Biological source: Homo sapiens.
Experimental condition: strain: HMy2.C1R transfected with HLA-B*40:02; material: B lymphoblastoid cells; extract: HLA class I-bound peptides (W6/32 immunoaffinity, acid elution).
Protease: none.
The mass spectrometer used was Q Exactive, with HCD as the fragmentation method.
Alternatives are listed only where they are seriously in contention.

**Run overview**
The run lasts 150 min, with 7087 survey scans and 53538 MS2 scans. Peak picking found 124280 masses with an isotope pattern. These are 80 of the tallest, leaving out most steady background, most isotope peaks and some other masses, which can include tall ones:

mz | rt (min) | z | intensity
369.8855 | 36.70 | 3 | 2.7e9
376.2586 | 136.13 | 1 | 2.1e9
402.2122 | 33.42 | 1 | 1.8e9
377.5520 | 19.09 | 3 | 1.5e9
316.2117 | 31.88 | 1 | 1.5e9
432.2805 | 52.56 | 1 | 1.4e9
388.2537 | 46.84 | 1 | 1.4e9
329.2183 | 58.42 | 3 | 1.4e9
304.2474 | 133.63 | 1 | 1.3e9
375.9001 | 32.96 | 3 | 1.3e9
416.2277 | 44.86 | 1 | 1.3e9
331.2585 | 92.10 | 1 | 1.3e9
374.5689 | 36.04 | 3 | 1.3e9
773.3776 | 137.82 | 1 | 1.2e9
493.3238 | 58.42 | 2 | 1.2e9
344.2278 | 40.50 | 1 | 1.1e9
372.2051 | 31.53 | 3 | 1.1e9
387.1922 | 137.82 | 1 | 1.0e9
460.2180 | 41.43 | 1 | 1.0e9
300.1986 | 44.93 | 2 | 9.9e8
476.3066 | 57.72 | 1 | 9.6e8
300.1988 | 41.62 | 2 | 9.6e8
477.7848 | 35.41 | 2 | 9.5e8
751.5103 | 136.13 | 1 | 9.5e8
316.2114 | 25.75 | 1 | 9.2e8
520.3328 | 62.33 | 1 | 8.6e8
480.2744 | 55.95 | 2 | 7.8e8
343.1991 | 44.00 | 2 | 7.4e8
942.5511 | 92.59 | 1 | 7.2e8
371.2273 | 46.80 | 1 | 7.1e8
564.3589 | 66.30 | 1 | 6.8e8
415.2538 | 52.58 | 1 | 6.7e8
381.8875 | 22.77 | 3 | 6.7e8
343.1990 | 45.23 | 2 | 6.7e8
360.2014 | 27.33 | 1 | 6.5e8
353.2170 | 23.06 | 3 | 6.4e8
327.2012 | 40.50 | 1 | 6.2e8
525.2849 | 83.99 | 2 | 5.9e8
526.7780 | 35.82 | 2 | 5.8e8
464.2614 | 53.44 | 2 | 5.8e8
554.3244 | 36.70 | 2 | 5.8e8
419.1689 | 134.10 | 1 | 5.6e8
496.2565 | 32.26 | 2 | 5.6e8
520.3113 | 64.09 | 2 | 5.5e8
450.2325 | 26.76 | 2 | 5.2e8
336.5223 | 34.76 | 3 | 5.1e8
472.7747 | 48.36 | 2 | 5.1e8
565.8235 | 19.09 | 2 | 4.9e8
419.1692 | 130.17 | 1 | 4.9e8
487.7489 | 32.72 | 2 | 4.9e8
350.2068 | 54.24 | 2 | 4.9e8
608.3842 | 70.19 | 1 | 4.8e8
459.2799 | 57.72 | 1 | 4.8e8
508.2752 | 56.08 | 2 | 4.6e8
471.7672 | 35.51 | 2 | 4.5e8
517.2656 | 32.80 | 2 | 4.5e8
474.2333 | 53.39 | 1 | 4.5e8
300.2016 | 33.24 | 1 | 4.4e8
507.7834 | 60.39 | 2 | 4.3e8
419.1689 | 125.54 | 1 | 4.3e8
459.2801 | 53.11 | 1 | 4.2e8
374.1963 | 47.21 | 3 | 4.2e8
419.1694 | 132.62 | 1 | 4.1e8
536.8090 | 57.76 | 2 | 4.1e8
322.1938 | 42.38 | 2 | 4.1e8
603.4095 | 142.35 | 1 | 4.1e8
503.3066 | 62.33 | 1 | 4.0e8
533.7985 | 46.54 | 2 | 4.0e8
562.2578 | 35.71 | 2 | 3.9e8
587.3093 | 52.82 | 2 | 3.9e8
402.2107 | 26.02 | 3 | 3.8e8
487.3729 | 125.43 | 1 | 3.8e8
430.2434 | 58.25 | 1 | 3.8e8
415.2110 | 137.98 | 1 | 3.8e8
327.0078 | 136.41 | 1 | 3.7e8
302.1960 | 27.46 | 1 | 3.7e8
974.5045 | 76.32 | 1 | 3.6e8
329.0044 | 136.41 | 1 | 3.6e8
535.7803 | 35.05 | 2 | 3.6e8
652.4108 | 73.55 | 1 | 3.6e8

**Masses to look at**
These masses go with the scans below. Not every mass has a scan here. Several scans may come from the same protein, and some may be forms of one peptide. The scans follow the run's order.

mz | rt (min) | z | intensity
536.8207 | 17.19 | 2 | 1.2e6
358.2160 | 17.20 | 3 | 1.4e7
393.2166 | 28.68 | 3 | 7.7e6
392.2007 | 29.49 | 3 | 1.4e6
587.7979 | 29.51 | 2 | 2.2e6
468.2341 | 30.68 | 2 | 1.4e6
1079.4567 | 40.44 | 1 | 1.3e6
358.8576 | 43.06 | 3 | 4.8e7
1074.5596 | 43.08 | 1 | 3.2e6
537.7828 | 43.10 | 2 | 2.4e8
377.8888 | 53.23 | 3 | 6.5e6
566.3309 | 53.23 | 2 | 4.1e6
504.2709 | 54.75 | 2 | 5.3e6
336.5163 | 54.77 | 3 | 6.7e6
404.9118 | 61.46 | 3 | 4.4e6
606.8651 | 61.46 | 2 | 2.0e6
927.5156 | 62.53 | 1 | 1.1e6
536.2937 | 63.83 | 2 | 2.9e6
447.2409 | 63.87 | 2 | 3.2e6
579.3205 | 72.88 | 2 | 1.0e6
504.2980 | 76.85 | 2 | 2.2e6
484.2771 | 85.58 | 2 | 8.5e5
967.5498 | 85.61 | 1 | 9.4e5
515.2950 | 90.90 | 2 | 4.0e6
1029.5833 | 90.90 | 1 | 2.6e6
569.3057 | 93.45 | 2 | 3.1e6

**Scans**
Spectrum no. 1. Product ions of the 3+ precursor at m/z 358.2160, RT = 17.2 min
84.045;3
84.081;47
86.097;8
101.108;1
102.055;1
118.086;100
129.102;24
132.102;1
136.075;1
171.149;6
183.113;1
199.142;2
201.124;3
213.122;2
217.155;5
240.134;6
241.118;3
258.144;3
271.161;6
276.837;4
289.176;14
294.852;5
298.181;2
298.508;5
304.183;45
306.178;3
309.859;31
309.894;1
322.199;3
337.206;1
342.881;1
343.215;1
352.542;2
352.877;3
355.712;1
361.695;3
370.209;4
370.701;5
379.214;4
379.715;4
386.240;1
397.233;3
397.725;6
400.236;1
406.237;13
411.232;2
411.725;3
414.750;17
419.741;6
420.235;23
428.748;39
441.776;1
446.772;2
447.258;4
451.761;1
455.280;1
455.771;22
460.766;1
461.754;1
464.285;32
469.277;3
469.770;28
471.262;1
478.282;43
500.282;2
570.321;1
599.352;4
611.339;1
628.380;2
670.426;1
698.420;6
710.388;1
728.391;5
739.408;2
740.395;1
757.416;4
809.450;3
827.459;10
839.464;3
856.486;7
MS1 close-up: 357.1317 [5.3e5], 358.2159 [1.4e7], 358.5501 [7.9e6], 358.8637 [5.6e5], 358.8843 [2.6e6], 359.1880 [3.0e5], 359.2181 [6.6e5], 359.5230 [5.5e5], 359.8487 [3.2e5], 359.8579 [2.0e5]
Proposed sequence: KEKNKEVVV, very high, 99%
From: PAS domain-containing serine/threonine-protein kinase (PASK, Q96RG2)
Ions assigned:
  118.09 y1
  217.16 y2
  258.14 b2
  386.24 b3
  500.28 b4
  628.38 b5
  757.42 b6
  379.21 b6 2+
  856.49 b7
  428.75 b7 2+
  478.28 b8 2+
  199.14 y2-H2O
  240.13 b2-H2O
  241.12 b2-NH3
  306.18 b5-NH3 2+
  739.41 b6-H2O
  740.40 b6-NH3
  370.21 b6-H2O 2+
  370.70 b6-NH3 2+
  839.46 b7-NH3
  419.74 b7-H2O 2+
  420.24 b7-NH3 2+
  469.28 b8-H2O 2+
  469.77 b8-NH3 2+
  101.11 a1
  352.54 p-NH3 3+
  84.05 imm(E-H2O)
  84.08 imm(K-NH3)
  102.06 imm(E)
  352.88 p-NH3 3+ isotope

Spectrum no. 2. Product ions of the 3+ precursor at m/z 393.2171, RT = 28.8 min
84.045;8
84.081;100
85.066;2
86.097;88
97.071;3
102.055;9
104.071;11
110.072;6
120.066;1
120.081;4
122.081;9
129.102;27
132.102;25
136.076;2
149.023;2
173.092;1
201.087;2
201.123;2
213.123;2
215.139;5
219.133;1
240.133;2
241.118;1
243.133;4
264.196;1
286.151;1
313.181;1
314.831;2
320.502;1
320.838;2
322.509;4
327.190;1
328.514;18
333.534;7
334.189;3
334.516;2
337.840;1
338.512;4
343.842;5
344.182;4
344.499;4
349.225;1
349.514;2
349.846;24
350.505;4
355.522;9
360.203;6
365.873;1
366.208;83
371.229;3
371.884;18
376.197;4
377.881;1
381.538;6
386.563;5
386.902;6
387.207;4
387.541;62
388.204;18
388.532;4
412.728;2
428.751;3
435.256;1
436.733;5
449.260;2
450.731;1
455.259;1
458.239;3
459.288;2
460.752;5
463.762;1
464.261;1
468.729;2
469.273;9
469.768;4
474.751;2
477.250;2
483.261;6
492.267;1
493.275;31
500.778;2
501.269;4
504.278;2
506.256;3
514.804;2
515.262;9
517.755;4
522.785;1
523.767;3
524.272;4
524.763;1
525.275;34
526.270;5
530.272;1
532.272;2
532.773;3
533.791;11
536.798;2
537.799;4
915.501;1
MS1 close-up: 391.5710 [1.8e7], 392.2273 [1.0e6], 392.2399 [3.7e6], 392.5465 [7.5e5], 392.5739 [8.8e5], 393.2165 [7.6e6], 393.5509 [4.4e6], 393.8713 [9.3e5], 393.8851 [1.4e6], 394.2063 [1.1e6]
Proposed sequence: no confident match

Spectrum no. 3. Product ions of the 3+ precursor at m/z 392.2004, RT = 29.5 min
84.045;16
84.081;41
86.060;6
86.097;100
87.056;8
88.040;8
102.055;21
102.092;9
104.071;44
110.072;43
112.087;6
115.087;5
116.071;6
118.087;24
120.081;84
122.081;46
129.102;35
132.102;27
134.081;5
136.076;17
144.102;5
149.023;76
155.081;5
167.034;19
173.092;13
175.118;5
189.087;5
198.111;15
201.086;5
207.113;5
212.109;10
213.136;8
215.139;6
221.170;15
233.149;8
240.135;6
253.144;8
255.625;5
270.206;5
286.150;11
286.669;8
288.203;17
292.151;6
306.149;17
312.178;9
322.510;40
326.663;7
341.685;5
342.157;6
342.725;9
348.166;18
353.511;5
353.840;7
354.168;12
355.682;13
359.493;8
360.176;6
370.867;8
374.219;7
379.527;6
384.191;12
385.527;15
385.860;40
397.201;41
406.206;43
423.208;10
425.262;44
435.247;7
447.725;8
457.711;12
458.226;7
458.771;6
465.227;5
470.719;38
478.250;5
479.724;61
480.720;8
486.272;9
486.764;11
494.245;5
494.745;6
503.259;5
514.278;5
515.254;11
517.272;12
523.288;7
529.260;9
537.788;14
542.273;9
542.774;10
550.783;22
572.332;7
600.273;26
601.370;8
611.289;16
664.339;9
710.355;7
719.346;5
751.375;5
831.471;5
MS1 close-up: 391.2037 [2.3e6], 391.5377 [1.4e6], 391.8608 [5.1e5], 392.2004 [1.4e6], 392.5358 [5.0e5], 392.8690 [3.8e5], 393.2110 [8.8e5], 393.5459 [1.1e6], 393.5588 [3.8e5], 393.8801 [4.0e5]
Proposed sequence: RETSHVTM(ox)VV, very high, 99%
From: E3 ubiquitin-protein transferase MAEA (MAEA, Q7L5Y9)
Ions assigned:
  118.09 y1
  286.15 b2
  611.29 b5
  306.15 b5 2+
  710.36 b6
  355.68 b6 2+
  406.21 b7 2+
  479.72 b8 2+
  529.26 b9 2+
  397.20 b7-H2O 2+
  470.72 b8-H2O 2+
  370.87 p-CH4SO 3+
  84.05 imm(E-H2O)
  102.06 imm(E)
  110.07 imm(H)
  112.09 imm(R-NH3)

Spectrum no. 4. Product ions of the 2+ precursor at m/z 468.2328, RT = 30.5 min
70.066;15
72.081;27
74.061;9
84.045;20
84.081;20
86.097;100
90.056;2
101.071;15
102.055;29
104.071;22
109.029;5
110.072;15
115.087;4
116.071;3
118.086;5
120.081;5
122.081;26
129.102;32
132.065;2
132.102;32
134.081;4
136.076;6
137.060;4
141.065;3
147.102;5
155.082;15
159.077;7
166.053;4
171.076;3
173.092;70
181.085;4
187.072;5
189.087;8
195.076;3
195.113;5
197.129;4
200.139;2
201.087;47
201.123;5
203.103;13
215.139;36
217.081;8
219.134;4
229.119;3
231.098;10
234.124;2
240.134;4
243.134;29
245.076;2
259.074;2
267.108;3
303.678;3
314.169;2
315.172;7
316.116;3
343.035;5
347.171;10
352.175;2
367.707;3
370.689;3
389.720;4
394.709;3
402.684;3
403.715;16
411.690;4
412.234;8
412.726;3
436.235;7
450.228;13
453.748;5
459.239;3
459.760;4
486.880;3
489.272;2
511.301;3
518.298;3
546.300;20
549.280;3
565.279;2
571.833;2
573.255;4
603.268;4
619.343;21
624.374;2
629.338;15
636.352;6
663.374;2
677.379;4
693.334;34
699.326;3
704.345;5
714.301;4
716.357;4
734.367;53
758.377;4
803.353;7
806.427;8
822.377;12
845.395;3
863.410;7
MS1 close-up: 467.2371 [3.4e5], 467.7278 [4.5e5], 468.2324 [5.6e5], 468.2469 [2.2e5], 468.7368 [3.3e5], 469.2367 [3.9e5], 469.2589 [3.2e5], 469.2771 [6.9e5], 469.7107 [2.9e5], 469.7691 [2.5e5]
Proposed sequence: LEM(ox)GNRSL, very high, 99%
From: PAS domain-containing serine/threonine-protein kinase (PASK, Q96RG2)
Ions assigned:
  132.10 y1
  219.13 y2
  546.30 y5
  693.33 y6
  347.17 y6 2+
  822.38 y7
  411.69 y7 2+
  243.13 b2
  402.68 b7 2+
  201.12 y2-H2O
  629.34 y6-CH4SO
  315.17 y6-CH4SO 2+
  758.38 y7-CH4SO
  699.33 b6-H2O
  215.14 a2
  436.24 p-CH4SO 2+
  84.05 imm(E-H2O)
  86.10 imm(L/I)
  102.06 imm(E)

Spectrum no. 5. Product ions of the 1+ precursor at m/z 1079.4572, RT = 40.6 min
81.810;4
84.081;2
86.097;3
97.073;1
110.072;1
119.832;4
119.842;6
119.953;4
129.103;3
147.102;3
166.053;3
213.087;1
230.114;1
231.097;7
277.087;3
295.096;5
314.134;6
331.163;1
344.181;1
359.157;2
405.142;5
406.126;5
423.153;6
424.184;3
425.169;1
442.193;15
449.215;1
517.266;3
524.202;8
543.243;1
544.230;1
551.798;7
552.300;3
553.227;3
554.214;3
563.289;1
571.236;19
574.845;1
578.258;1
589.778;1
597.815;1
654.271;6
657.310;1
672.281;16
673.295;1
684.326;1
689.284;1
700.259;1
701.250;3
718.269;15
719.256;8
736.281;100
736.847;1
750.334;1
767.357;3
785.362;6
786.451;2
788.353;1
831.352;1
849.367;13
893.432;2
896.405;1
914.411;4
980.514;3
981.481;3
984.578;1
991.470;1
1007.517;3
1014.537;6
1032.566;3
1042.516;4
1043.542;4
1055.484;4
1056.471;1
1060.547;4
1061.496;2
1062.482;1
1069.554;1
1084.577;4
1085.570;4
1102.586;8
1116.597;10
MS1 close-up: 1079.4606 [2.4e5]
Proposed sequence: TEIPDTQEM(ox), very high, 99%
From: Cap-specific mRNA (nucleoside-2'-O-)-methyltransferase 1 (CMTR1, Q8N1G2)
Ions assigned:
  166.05 y1
  295.10 y2
  423.15 y3
  524.20 y4
  736.28 y6
  849.37 y7
  231.10 b2
  344.18 b3
  657.31 b6
  785.36 b7
  914.41 b8
  277.09 y2-H2O
  359.16 y3-CH4SO
  405.14 y3-H2O
  672.28 y6-CH4SO
  718.27 y6-H2O
  719.26 y6-NH3
  831.35 y7-H2O
  767.36 b7-H2O
  896.41 b8-H2O
  213.09 int(PD)
  230.11 int(TQ)
  314.13 int(PDT)
  442.19 int(PDTQ)
  571.24 int(PDTQE)
  86.10 imm(L/I)

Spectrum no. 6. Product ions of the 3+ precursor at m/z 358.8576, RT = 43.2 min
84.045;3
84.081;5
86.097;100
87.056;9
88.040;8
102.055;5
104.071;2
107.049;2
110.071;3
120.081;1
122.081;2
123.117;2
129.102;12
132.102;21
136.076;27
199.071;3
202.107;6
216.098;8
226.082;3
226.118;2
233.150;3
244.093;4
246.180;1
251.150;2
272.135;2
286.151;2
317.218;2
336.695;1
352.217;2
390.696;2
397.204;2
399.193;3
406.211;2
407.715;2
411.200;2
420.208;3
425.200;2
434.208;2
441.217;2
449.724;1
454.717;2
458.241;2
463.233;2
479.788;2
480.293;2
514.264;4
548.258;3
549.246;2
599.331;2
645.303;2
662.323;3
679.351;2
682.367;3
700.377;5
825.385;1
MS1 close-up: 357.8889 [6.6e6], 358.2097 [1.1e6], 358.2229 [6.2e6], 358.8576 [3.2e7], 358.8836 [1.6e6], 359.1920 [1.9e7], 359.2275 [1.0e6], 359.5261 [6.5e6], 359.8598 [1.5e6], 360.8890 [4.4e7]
Proposed sequence: NEGKHLYTL, high, 95%
From: Small ribosomal subunit protein RACK1 (RACK1, P63244)
Ions assigned:
  132.10 y1
  233.15 y2
  244.09 b2
  679.35 b6
  226.08 b2-H2O
  411.20 b4-H2O
  548.26 b5-H2O
  549.25 b5-NH3
  662.32 b6-NH3
  825.39 b7-NH3
  463.23 b8-H2O 2+
  87.06 a1
  216.10 a2
  251.15 int(HL)
  84.05 imm(E-H2O)
  84.08 imm(K-NH3)
  86.10 imm(L/I)
  102.06 imm(E)
  110.07 imm(H)
  136.08 imm(Y)

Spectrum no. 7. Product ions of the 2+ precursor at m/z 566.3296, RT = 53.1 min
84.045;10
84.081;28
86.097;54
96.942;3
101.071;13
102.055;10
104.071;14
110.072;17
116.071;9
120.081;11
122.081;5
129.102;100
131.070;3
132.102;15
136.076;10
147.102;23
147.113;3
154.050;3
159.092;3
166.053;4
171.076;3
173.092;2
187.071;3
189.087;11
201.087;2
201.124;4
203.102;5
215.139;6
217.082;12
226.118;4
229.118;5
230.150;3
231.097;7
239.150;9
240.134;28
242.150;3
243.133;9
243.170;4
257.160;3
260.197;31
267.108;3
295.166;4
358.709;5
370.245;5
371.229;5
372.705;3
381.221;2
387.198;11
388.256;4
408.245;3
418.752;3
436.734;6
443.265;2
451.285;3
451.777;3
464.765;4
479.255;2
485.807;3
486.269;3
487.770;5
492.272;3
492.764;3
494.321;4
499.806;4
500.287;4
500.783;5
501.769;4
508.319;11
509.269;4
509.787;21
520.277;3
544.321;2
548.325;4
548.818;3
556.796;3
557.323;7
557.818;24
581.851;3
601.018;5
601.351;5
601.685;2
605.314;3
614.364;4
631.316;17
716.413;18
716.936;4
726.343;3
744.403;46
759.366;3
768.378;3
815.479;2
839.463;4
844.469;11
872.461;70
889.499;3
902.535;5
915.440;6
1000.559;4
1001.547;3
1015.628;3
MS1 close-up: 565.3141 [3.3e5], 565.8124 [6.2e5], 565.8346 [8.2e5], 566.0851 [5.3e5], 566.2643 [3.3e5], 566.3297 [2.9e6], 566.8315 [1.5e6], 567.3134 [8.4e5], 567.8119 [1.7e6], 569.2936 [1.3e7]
Proposed sequence: TERPFIQKL, very high, 98%
From: Autophagy protein 5 (ATG5, Q9H1Y0)
Ions assigned:
  132.10 y1
  260.20 y2
  388.26 y3
  451.29 y7 2+
  231.10 b2
  387.20 b3
  631.32 b5
  744.40 b6
  372.71 b6 2+
  872.46 b7
  436.73 b7 2+
  1000.56 b8
  500.78 b8 2+
  243.17 y2-NH3
  370.25 y3-H2O
  371.23 y3-NH3
  492.27 b8-NH3 2+
  203.10 a2
  716.41 a6
  844.47 a7
  557.32 p-H2O 2+
  557.82 p-NH3 2+
  486.27 int(PFIQ)
  614.36 int(PFIQK)
  84.05 imm(E-H2O)
  84.08 imm(K-NH3)
  86.10 imm(L/I)
  101.07 imm(Q)
  102.06 imm(E)
  120.08 imm(F)

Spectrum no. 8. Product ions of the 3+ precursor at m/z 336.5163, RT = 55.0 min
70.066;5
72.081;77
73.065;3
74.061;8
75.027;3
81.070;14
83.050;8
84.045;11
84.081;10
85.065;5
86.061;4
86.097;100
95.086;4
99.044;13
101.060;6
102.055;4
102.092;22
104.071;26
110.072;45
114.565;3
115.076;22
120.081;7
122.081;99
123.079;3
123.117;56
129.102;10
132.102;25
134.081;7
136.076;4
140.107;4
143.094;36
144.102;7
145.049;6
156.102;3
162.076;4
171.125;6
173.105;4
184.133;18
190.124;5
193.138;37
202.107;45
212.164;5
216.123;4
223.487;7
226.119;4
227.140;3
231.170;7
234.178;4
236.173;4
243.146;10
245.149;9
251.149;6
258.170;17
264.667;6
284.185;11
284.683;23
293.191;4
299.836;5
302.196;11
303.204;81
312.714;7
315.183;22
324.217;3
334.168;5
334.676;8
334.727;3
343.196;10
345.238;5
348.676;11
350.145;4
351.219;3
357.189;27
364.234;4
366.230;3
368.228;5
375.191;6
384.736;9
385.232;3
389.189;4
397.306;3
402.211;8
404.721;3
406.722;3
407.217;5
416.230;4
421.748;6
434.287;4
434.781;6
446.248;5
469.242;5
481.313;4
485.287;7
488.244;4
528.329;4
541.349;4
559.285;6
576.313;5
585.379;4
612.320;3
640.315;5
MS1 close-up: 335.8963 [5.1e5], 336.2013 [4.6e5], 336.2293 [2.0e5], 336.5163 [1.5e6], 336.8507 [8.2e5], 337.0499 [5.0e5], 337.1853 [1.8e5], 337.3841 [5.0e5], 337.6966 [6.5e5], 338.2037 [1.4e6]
Proposed sequence: M(ox)EHLIHVL, very high, 99%
From: General vesicular transport factor p115 (USO1, O60763)
Ions assigned:
  132.10 y1
  231.17 y2
  368.23 y3
  481.31 y4
  366.23 y6 2+
  640.32 b5
  389.19 b6 2+
  421.75 y7-H2O 2+
  350.15 b3-CH4SO
  576.31 b5-CH4SO
  612.32 a5
  315.18 p-CH4SO 3+
  364.23 int(HLI)
  72.08 imm(V)
  84.05 imm(E-H2O)
  86.10 imm(L/I)
  102.06 imm(E)
  110.07 imm(H)

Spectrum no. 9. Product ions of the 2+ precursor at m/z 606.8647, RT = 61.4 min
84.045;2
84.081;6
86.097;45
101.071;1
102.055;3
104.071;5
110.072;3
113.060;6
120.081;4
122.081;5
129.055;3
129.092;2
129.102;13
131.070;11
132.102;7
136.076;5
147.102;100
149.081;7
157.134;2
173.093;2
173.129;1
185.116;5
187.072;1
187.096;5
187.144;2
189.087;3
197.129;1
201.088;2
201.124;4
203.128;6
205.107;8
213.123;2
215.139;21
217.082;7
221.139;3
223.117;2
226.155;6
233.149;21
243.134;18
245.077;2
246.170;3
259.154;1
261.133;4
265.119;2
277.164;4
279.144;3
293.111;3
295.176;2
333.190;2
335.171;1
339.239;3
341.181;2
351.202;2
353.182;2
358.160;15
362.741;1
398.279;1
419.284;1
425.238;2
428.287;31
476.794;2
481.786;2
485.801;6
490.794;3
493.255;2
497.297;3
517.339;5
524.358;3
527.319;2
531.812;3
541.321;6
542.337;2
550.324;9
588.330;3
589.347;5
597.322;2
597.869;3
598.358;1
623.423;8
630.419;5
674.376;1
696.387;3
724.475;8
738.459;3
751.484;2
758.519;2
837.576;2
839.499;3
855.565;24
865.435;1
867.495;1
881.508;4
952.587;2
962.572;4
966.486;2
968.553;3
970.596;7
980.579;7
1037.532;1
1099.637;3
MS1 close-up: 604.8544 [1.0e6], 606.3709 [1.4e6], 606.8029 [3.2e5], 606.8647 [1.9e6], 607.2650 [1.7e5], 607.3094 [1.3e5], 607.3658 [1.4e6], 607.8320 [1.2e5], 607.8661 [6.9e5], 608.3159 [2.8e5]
Proposed sequence: IEDPKLGKVTL, very high, 99%
From: PAS domain-containing serine/threonine-protein kinase (PASK, Q96RG2)
Ions assigned:
  132.10 y1
  233.15 y2
  517.34 y5
  630.42 y6
  758.52 y7
  855.57 y8
  428.29 y8 2+
  970.60 y9
  485.80 y9 2+
  1099.64 y10
  550.32 y10 2+
  243.13 b2
  358.16 b3
  696.39 b6
  881.51 b8
  980.58 b9
  490.79 b9 2+
  541.32 b10 2+
  419.28 y8-H2O 2+
  952.59 y9-H2O
  476.79 y9-H2O 2+
  962.57 b9-H2O
  481.79 b9-H2O 2+
  215.14 a2
  598.36 p-NH3 2+
  173.13 int(VT-CO)
  201.12 int(VT)
  217.08 int(ED-CO)
  226.16 int(PK)
  245.08 int(ED)
  339.24 int(PKL)
  341.18 int(DPK)
  398.28 int(LGKV)
  524.36 int(PKLGK)
  623.42 int(PKLGKV)
  84.05 imm(E-H2O)
  84.08 imm(K-NH3)
  86.10 imm(L/I)
  102.06 imm(E)

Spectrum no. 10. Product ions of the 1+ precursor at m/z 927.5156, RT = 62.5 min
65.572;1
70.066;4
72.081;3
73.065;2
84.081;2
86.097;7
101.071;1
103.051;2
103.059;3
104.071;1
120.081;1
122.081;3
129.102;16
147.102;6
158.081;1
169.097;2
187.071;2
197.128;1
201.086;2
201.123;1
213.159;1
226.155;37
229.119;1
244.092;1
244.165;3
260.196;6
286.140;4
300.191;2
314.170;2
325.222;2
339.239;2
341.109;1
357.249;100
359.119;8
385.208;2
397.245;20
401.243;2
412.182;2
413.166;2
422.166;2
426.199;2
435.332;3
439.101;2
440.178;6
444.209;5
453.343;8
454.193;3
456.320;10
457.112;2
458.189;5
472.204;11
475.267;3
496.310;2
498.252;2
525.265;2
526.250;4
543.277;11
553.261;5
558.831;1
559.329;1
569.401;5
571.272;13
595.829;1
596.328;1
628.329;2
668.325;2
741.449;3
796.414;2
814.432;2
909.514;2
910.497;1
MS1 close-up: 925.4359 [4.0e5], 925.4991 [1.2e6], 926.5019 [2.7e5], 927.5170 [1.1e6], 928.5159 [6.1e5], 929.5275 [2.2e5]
Proposed sequence: GEGDIVPKI, very high, 99%
From: Kinesin-like protein KIF20A (KIF20A, O95235)
Ions assigned:
  260.20 y2
  357.25 y3
  456.32 y4
  569.40 y5
  741.45 y7
  187.07 b2
  244.09 b3
  359.12 b4
  472.20 b5
  571.27 b6
  668.33 b7
  796.41 b8
  339.24 y3-H2O
  341.11 b4-H2O
  454.19 b5-H2O
  553.26 b6-H2O
  444.21 a5
  543.28 a6
  197.13 int(VP)
  201.12 int(DI-CO)
  213.16 int(IV)
  226.16 int(PK)
  229.12 int(DI)
  286.14 int(GDI)
  325.22 int(VPK)
  385.21 int(GDIV)
  70.07 imm(P)
  72.08 imm(V)
  84.08 imm(K-NH3)
  86.10 imm(L/I)

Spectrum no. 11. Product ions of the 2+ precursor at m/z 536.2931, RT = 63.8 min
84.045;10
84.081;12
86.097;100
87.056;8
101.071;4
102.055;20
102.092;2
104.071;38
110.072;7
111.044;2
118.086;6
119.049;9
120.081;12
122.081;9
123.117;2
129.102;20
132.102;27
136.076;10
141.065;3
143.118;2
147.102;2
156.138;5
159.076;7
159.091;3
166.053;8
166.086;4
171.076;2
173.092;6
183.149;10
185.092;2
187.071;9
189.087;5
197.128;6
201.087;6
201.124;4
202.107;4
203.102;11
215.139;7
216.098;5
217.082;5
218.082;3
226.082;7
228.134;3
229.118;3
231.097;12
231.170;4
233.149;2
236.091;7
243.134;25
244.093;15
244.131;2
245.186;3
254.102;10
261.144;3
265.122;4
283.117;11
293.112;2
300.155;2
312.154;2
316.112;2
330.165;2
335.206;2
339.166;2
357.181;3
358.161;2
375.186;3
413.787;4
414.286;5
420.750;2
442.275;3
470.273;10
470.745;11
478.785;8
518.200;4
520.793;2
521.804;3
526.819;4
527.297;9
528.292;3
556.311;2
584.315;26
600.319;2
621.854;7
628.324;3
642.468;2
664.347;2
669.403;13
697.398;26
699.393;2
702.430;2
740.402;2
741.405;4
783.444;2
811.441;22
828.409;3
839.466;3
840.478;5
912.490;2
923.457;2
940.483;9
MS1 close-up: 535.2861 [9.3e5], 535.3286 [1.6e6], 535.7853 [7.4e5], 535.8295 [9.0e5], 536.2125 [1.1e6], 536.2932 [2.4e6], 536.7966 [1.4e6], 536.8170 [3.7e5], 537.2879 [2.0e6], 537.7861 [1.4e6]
Proposed sequence: REALGGINEL, very high, 98%
From: E3 ubiquitin-protein ligase RNF213 (RNF213, Q63HN8)
Ions assigned:
  132.10 y1
  261.14 y2
  375.19 y3
  470.27 b4
  527.30 b5
  584.32 b6
  697.40 b7
  811.44 b8
  940.48 b9
  470.75 b9 2+
  243.13 y2-H2O
  358.16 y3-NH3
  923.46 b9-NH3
  442.28 a4
  669.40 a7
  783.44 a8
  912.49 a9
  228.13 int(LGG)
  84.05 imm(E-H2O)
  86.10 imm(L/I)
  87.06 imm(N)
  102.06 imm(E)

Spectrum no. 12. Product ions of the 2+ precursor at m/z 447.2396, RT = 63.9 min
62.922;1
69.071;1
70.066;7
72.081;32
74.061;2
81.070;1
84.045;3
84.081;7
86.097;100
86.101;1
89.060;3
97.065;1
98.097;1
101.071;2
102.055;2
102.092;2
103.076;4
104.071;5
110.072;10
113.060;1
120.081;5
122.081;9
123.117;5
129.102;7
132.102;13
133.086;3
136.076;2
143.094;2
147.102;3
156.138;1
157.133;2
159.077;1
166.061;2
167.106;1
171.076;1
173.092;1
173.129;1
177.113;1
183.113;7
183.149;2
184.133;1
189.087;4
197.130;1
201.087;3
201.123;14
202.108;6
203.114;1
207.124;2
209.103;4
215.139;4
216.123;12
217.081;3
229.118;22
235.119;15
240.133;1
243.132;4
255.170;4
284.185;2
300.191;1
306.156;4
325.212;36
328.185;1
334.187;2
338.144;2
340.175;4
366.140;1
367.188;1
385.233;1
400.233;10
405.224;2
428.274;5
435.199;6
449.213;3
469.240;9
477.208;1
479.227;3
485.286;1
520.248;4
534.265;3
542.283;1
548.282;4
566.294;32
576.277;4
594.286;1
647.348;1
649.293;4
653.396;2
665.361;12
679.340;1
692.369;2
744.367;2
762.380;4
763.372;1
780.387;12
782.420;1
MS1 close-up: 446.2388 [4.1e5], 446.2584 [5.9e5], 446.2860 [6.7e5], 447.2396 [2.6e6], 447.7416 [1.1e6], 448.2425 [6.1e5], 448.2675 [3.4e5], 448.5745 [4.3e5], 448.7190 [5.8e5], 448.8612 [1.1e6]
Proposed sequence: LDVPHAEL, very high, 99%
From: PAS domain-containing serine/threonine-protein kinase (PASK, Q96RG2)
Ions assigned:
  132.10 y1
  469.24 y4
  566.29 y5
  665.36 y6
  780.39 y7
  229.12 b2
  328.19 b3
  762.38 b7
  243.13 y2-H2O
  548.28 y5-H2O
  647.35 y6-H2O
  744.37 b7-H2O
  201.12 a2
  300.19 a3
  173.09 int(AE-CO)
  197.13 int(VP)
  201.09 int(AE)
  207.12 int(PH-CO)
  209.10 int(HA)
  235.12 int(PH)
  306.16 int(PHA)
  334.19 int(VPH)
  338.14 int(HAE)
  405.22 int(VPHA)
  435.20 int(PHAE)
  449.21 int(DVPH)
  70.07 imm(P)
  72.08 imm(V)
  84.05 imm(E-H2O)
  86.10 imm(L/I)
  102.06 imm(E)
  110.07 imm(H)

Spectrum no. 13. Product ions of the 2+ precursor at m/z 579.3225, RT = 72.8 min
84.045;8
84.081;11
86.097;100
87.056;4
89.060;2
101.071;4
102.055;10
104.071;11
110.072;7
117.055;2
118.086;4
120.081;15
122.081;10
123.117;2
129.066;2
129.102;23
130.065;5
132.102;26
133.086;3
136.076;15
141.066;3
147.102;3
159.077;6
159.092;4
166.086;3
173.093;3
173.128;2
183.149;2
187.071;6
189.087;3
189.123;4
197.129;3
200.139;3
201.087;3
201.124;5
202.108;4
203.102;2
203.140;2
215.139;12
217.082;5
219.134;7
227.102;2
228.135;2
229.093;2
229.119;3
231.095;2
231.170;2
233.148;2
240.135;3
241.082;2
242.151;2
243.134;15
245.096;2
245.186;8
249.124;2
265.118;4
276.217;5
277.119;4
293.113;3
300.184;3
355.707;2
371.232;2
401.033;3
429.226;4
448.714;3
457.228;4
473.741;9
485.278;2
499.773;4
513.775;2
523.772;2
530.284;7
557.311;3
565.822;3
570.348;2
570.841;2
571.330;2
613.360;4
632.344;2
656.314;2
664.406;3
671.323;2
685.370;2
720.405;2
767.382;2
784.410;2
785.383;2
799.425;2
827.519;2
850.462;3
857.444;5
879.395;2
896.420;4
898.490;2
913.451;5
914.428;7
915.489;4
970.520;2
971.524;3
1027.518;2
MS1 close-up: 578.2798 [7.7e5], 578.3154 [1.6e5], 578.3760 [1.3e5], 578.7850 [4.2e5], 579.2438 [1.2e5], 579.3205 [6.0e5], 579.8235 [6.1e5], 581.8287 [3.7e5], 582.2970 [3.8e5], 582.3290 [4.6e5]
Proposed sequence: LEKWQNNLL, very high, 99%
From: Small ribosomal subunit protein uS8 (RPS15A, P62244)
Ions assigned:
  132.10 y1
  245.19 y2
  915.49 y7
  243.13 b2
  371.23 b3
  557.31 b4
  685.37 b5
  799.43 b6
  913.45 b7
  457.23 b7 2+
  513.78 b8 2+
  898.49 y7-NH3
  1027.52 y8-NH3
  896.42 b7-NH3
  448.71 b7-NH3 2+
  215.14 a2
  84.05 imm(E-H2O)
  84.08 imm(K-NH3)
  86.10 imm(L/I)
  87.06 imm(N)
  101.07 imm(Q)
  102.06 imm(E)
  159.09 imm(W)

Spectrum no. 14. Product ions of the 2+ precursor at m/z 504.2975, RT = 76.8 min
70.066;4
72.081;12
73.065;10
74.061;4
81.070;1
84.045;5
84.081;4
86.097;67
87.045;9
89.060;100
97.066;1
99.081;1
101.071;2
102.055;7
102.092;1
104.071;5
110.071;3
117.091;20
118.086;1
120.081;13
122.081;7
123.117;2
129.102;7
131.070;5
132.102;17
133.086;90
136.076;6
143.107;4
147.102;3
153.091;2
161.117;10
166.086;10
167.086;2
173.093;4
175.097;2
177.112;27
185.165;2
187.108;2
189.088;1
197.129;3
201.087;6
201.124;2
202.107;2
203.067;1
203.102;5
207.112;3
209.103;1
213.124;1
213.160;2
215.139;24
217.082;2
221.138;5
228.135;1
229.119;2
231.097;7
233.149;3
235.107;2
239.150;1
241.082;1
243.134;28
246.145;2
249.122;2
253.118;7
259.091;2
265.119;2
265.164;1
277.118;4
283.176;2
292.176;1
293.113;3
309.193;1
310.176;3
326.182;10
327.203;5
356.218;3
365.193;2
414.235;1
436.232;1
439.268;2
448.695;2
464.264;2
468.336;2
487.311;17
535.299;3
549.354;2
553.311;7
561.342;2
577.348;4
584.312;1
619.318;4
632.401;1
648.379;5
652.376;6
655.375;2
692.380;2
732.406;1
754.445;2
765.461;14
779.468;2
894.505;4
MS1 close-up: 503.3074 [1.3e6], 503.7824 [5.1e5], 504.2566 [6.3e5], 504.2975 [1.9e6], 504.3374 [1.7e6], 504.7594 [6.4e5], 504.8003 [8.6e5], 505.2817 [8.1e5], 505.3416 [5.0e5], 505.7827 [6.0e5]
Proposed sequence: LELVNIHAV, very high, 99%
From: Endoplasmic reticulum membrane-associated RNA degradation protein (ERMARD, Q5T6L9)
Ions assigned:
  118.09 y1
  326.18 y3
  439.27 y4
  553.31 y5
  652.38 y6
  765.46 y7
  894.51 y8
  243.13 b2
  356.22 b3
  215.14 a2
  327.20 int(LVN)
  365.19 int(NIH)
  436.23 int(NIHA)
  464.26 int(VNIH)
  72.08 imm(V)
  84.05 imm(E-H2O)
  86.10 imm(L/I)
  102.06 imm(E)
  110.07 imm(H)

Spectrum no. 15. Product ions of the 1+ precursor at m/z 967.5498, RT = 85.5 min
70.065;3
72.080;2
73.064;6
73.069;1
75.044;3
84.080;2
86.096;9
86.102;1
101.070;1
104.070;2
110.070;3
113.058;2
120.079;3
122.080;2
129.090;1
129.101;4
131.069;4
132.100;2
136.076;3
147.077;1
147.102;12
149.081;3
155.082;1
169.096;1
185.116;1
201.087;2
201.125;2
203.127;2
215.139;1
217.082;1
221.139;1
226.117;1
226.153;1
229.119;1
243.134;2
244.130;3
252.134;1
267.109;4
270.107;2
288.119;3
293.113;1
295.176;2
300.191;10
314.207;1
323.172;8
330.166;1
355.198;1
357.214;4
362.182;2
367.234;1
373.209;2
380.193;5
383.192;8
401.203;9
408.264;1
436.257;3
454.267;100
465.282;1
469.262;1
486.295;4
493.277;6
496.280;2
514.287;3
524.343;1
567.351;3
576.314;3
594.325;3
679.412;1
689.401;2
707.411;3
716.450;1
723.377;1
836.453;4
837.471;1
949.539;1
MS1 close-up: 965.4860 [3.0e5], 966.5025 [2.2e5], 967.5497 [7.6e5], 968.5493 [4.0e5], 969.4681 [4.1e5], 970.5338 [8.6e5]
Proposed sequence: AESLIPGPAL, very high, 99%
From: Ceroid-lipofuscinosis neuronal protein 6 (CLN6, Q9NWW5)
Ions assigned:
  132.10 y1
  300.19 y3
  357.21 y4
  454.27 y5
  567.35 y6
  201.09 b2
  288.12 b3
  401.20 b4
  514.29 b5
  836.45 b9
  496.28 b5-H2O
  373.21 a4
  486.30 a5
  949.54 p-H2O
  155.08 int(PG)
  169.10 int(PA)
  201.13 int(SL)
  217.08 int(ES)
  226.12 int(GPA)
  252.13 int(PGP)
  314.21 int(SLI)
  323.17 int(PGPA)
  330.17 int(ESL)
  70.07 imm(P)
  86.10 imm(L/I)

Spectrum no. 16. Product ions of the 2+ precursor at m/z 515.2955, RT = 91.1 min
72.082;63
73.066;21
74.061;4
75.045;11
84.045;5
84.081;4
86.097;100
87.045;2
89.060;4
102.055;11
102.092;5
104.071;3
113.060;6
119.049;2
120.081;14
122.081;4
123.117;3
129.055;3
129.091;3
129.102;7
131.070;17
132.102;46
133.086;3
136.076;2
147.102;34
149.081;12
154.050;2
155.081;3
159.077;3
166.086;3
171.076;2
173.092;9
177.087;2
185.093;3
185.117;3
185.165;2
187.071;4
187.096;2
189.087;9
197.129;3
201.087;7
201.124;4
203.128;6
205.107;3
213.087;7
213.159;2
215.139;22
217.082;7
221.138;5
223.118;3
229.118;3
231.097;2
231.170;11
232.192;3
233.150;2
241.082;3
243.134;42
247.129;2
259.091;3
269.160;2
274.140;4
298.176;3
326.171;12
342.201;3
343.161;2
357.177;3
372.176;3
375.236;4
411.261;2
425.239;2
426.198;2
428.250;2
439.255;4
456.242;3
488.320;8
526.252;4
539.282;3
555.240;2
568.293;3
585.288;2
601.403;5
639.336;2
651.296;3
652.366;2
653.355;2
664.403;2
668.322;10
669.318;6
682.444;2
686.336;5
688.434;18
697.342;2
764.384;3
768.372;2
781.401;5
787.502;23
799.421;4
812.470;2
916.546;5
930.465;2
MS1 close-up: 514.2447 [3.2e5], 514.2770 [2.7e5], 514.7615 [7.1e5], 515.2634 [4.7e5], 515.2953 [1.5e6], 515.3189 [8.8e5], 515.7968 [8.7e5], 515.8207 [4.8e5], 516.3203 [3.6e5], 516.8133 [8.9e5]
Proposed sequence: IENVETLVL, very high, 99%
From: Kinesin-like protein KIF20A (KIF20A, O95235)
Ions assigned:
  132.10 y1
  231.17 y2
  243.13 b2
  357.18 b3
  456.24 b4
  585.29 b5
  686.34 b6
  799.42 b7
  213.16 y2-H2O
  668.32 b6-H2O
  215.14 a2
  428.25 a4
  201.12 int(VE-CO)
  213.09 int(ET-H2O)
  229.12 int(VE)
  231.10 int(ET)
  343.16 int(ENV)
  72.08 imm(V)
  74.06 imm(T)
  84.05 imm(E-H2O)
  86.10 imm(L/I)
  102.06 imm(E)
Likely interfering peptide: IEVSILSRL (2+, m/z 515.32): b3 342.20, y3 375.24, y4 488.32, y5 601.40, y6 688.43, y7 787.50, y8 916.55

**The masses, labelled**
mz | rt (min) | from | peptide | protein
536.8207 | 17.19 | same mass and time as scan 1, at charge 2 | KEKNKEVVV | PASK
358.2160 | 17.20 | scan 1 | KEKNKEVVV | PASK
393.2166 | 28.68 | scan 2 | no label | -
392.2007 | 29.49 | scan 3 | RETSHVTM(ox)VV | MAEA
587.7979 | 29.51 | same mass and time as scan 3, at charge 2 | RETSHVTM(ox)VV | MAEA
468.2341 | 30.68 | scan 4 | LEM(ox)GNRSL | PASK
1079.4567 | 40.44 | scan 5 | TEIPDTQEM(ox) | CMTR1
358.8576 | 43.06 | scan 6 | NEGKHLYTL | RACK1
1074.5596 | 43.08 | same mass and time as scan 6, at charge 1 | NEGKHLYTL | RACK1
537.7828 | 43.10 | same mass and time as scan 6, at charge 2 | NEGKHLYTL | RACK1
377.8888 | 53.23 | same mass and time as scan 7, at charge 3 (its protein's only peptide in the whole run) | TERPFIQKL | ATG5 (rests on one peptide)
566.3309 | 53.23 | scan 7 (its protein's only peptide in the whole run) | TERPFIQKL | ATG5 (rests on one peptide)
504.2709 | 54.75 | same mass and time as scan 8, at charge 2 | M(ox)EHLIHVL | USO1
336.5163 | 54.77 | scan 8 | M(ox)EHLIHVL | USO1
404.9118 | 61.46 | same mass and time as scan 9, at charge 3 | IEDPKLGKVTL | PASK
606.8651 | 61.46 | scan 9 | IEDPKLGKVTL | PASK
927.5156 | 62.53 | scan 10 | GEGDIVPKI | KIF20A
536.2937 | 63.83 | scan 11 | REALGGINEL | RNF213
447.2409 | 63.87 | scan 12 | LDVPHAEL | PASK
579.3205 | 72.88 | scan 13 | LEKWQNNLL | RPS15A
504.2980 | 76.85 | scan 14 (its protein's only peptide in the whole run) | LELVNIHAV | ERMARD (rests on one peptide)
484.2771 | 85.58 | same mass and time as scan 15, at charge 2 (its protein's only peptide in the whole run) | AESLIPGPAL | CLN6 (rests on one peptide)
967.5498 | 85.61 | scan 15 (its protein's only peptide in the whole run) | AESLIPGPAL | CLN6 (rests on one peptide)
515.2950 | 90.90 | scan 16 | IENVETLVL | KIF20A
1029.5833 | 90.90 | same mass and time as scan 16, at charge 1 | IENVETLVL | KIF20A
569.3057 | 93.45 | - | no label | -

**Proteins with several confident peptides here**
- Scans 1, 4, 9 and 12: 4 peptides of PAS domain-containing serine/threonine-protein kinase (PASK, Q96RG2). These scans cover residues 675-682, 1019-1027, 1041-1051 and 1281-1288 of its 1323 residues.
- Scans 10 and 16: 2 peptides of Kinesin-like protein KIF20A (KIF20A, O95235). These scans cover residues 90-98 and 393-401 of its 890 residues.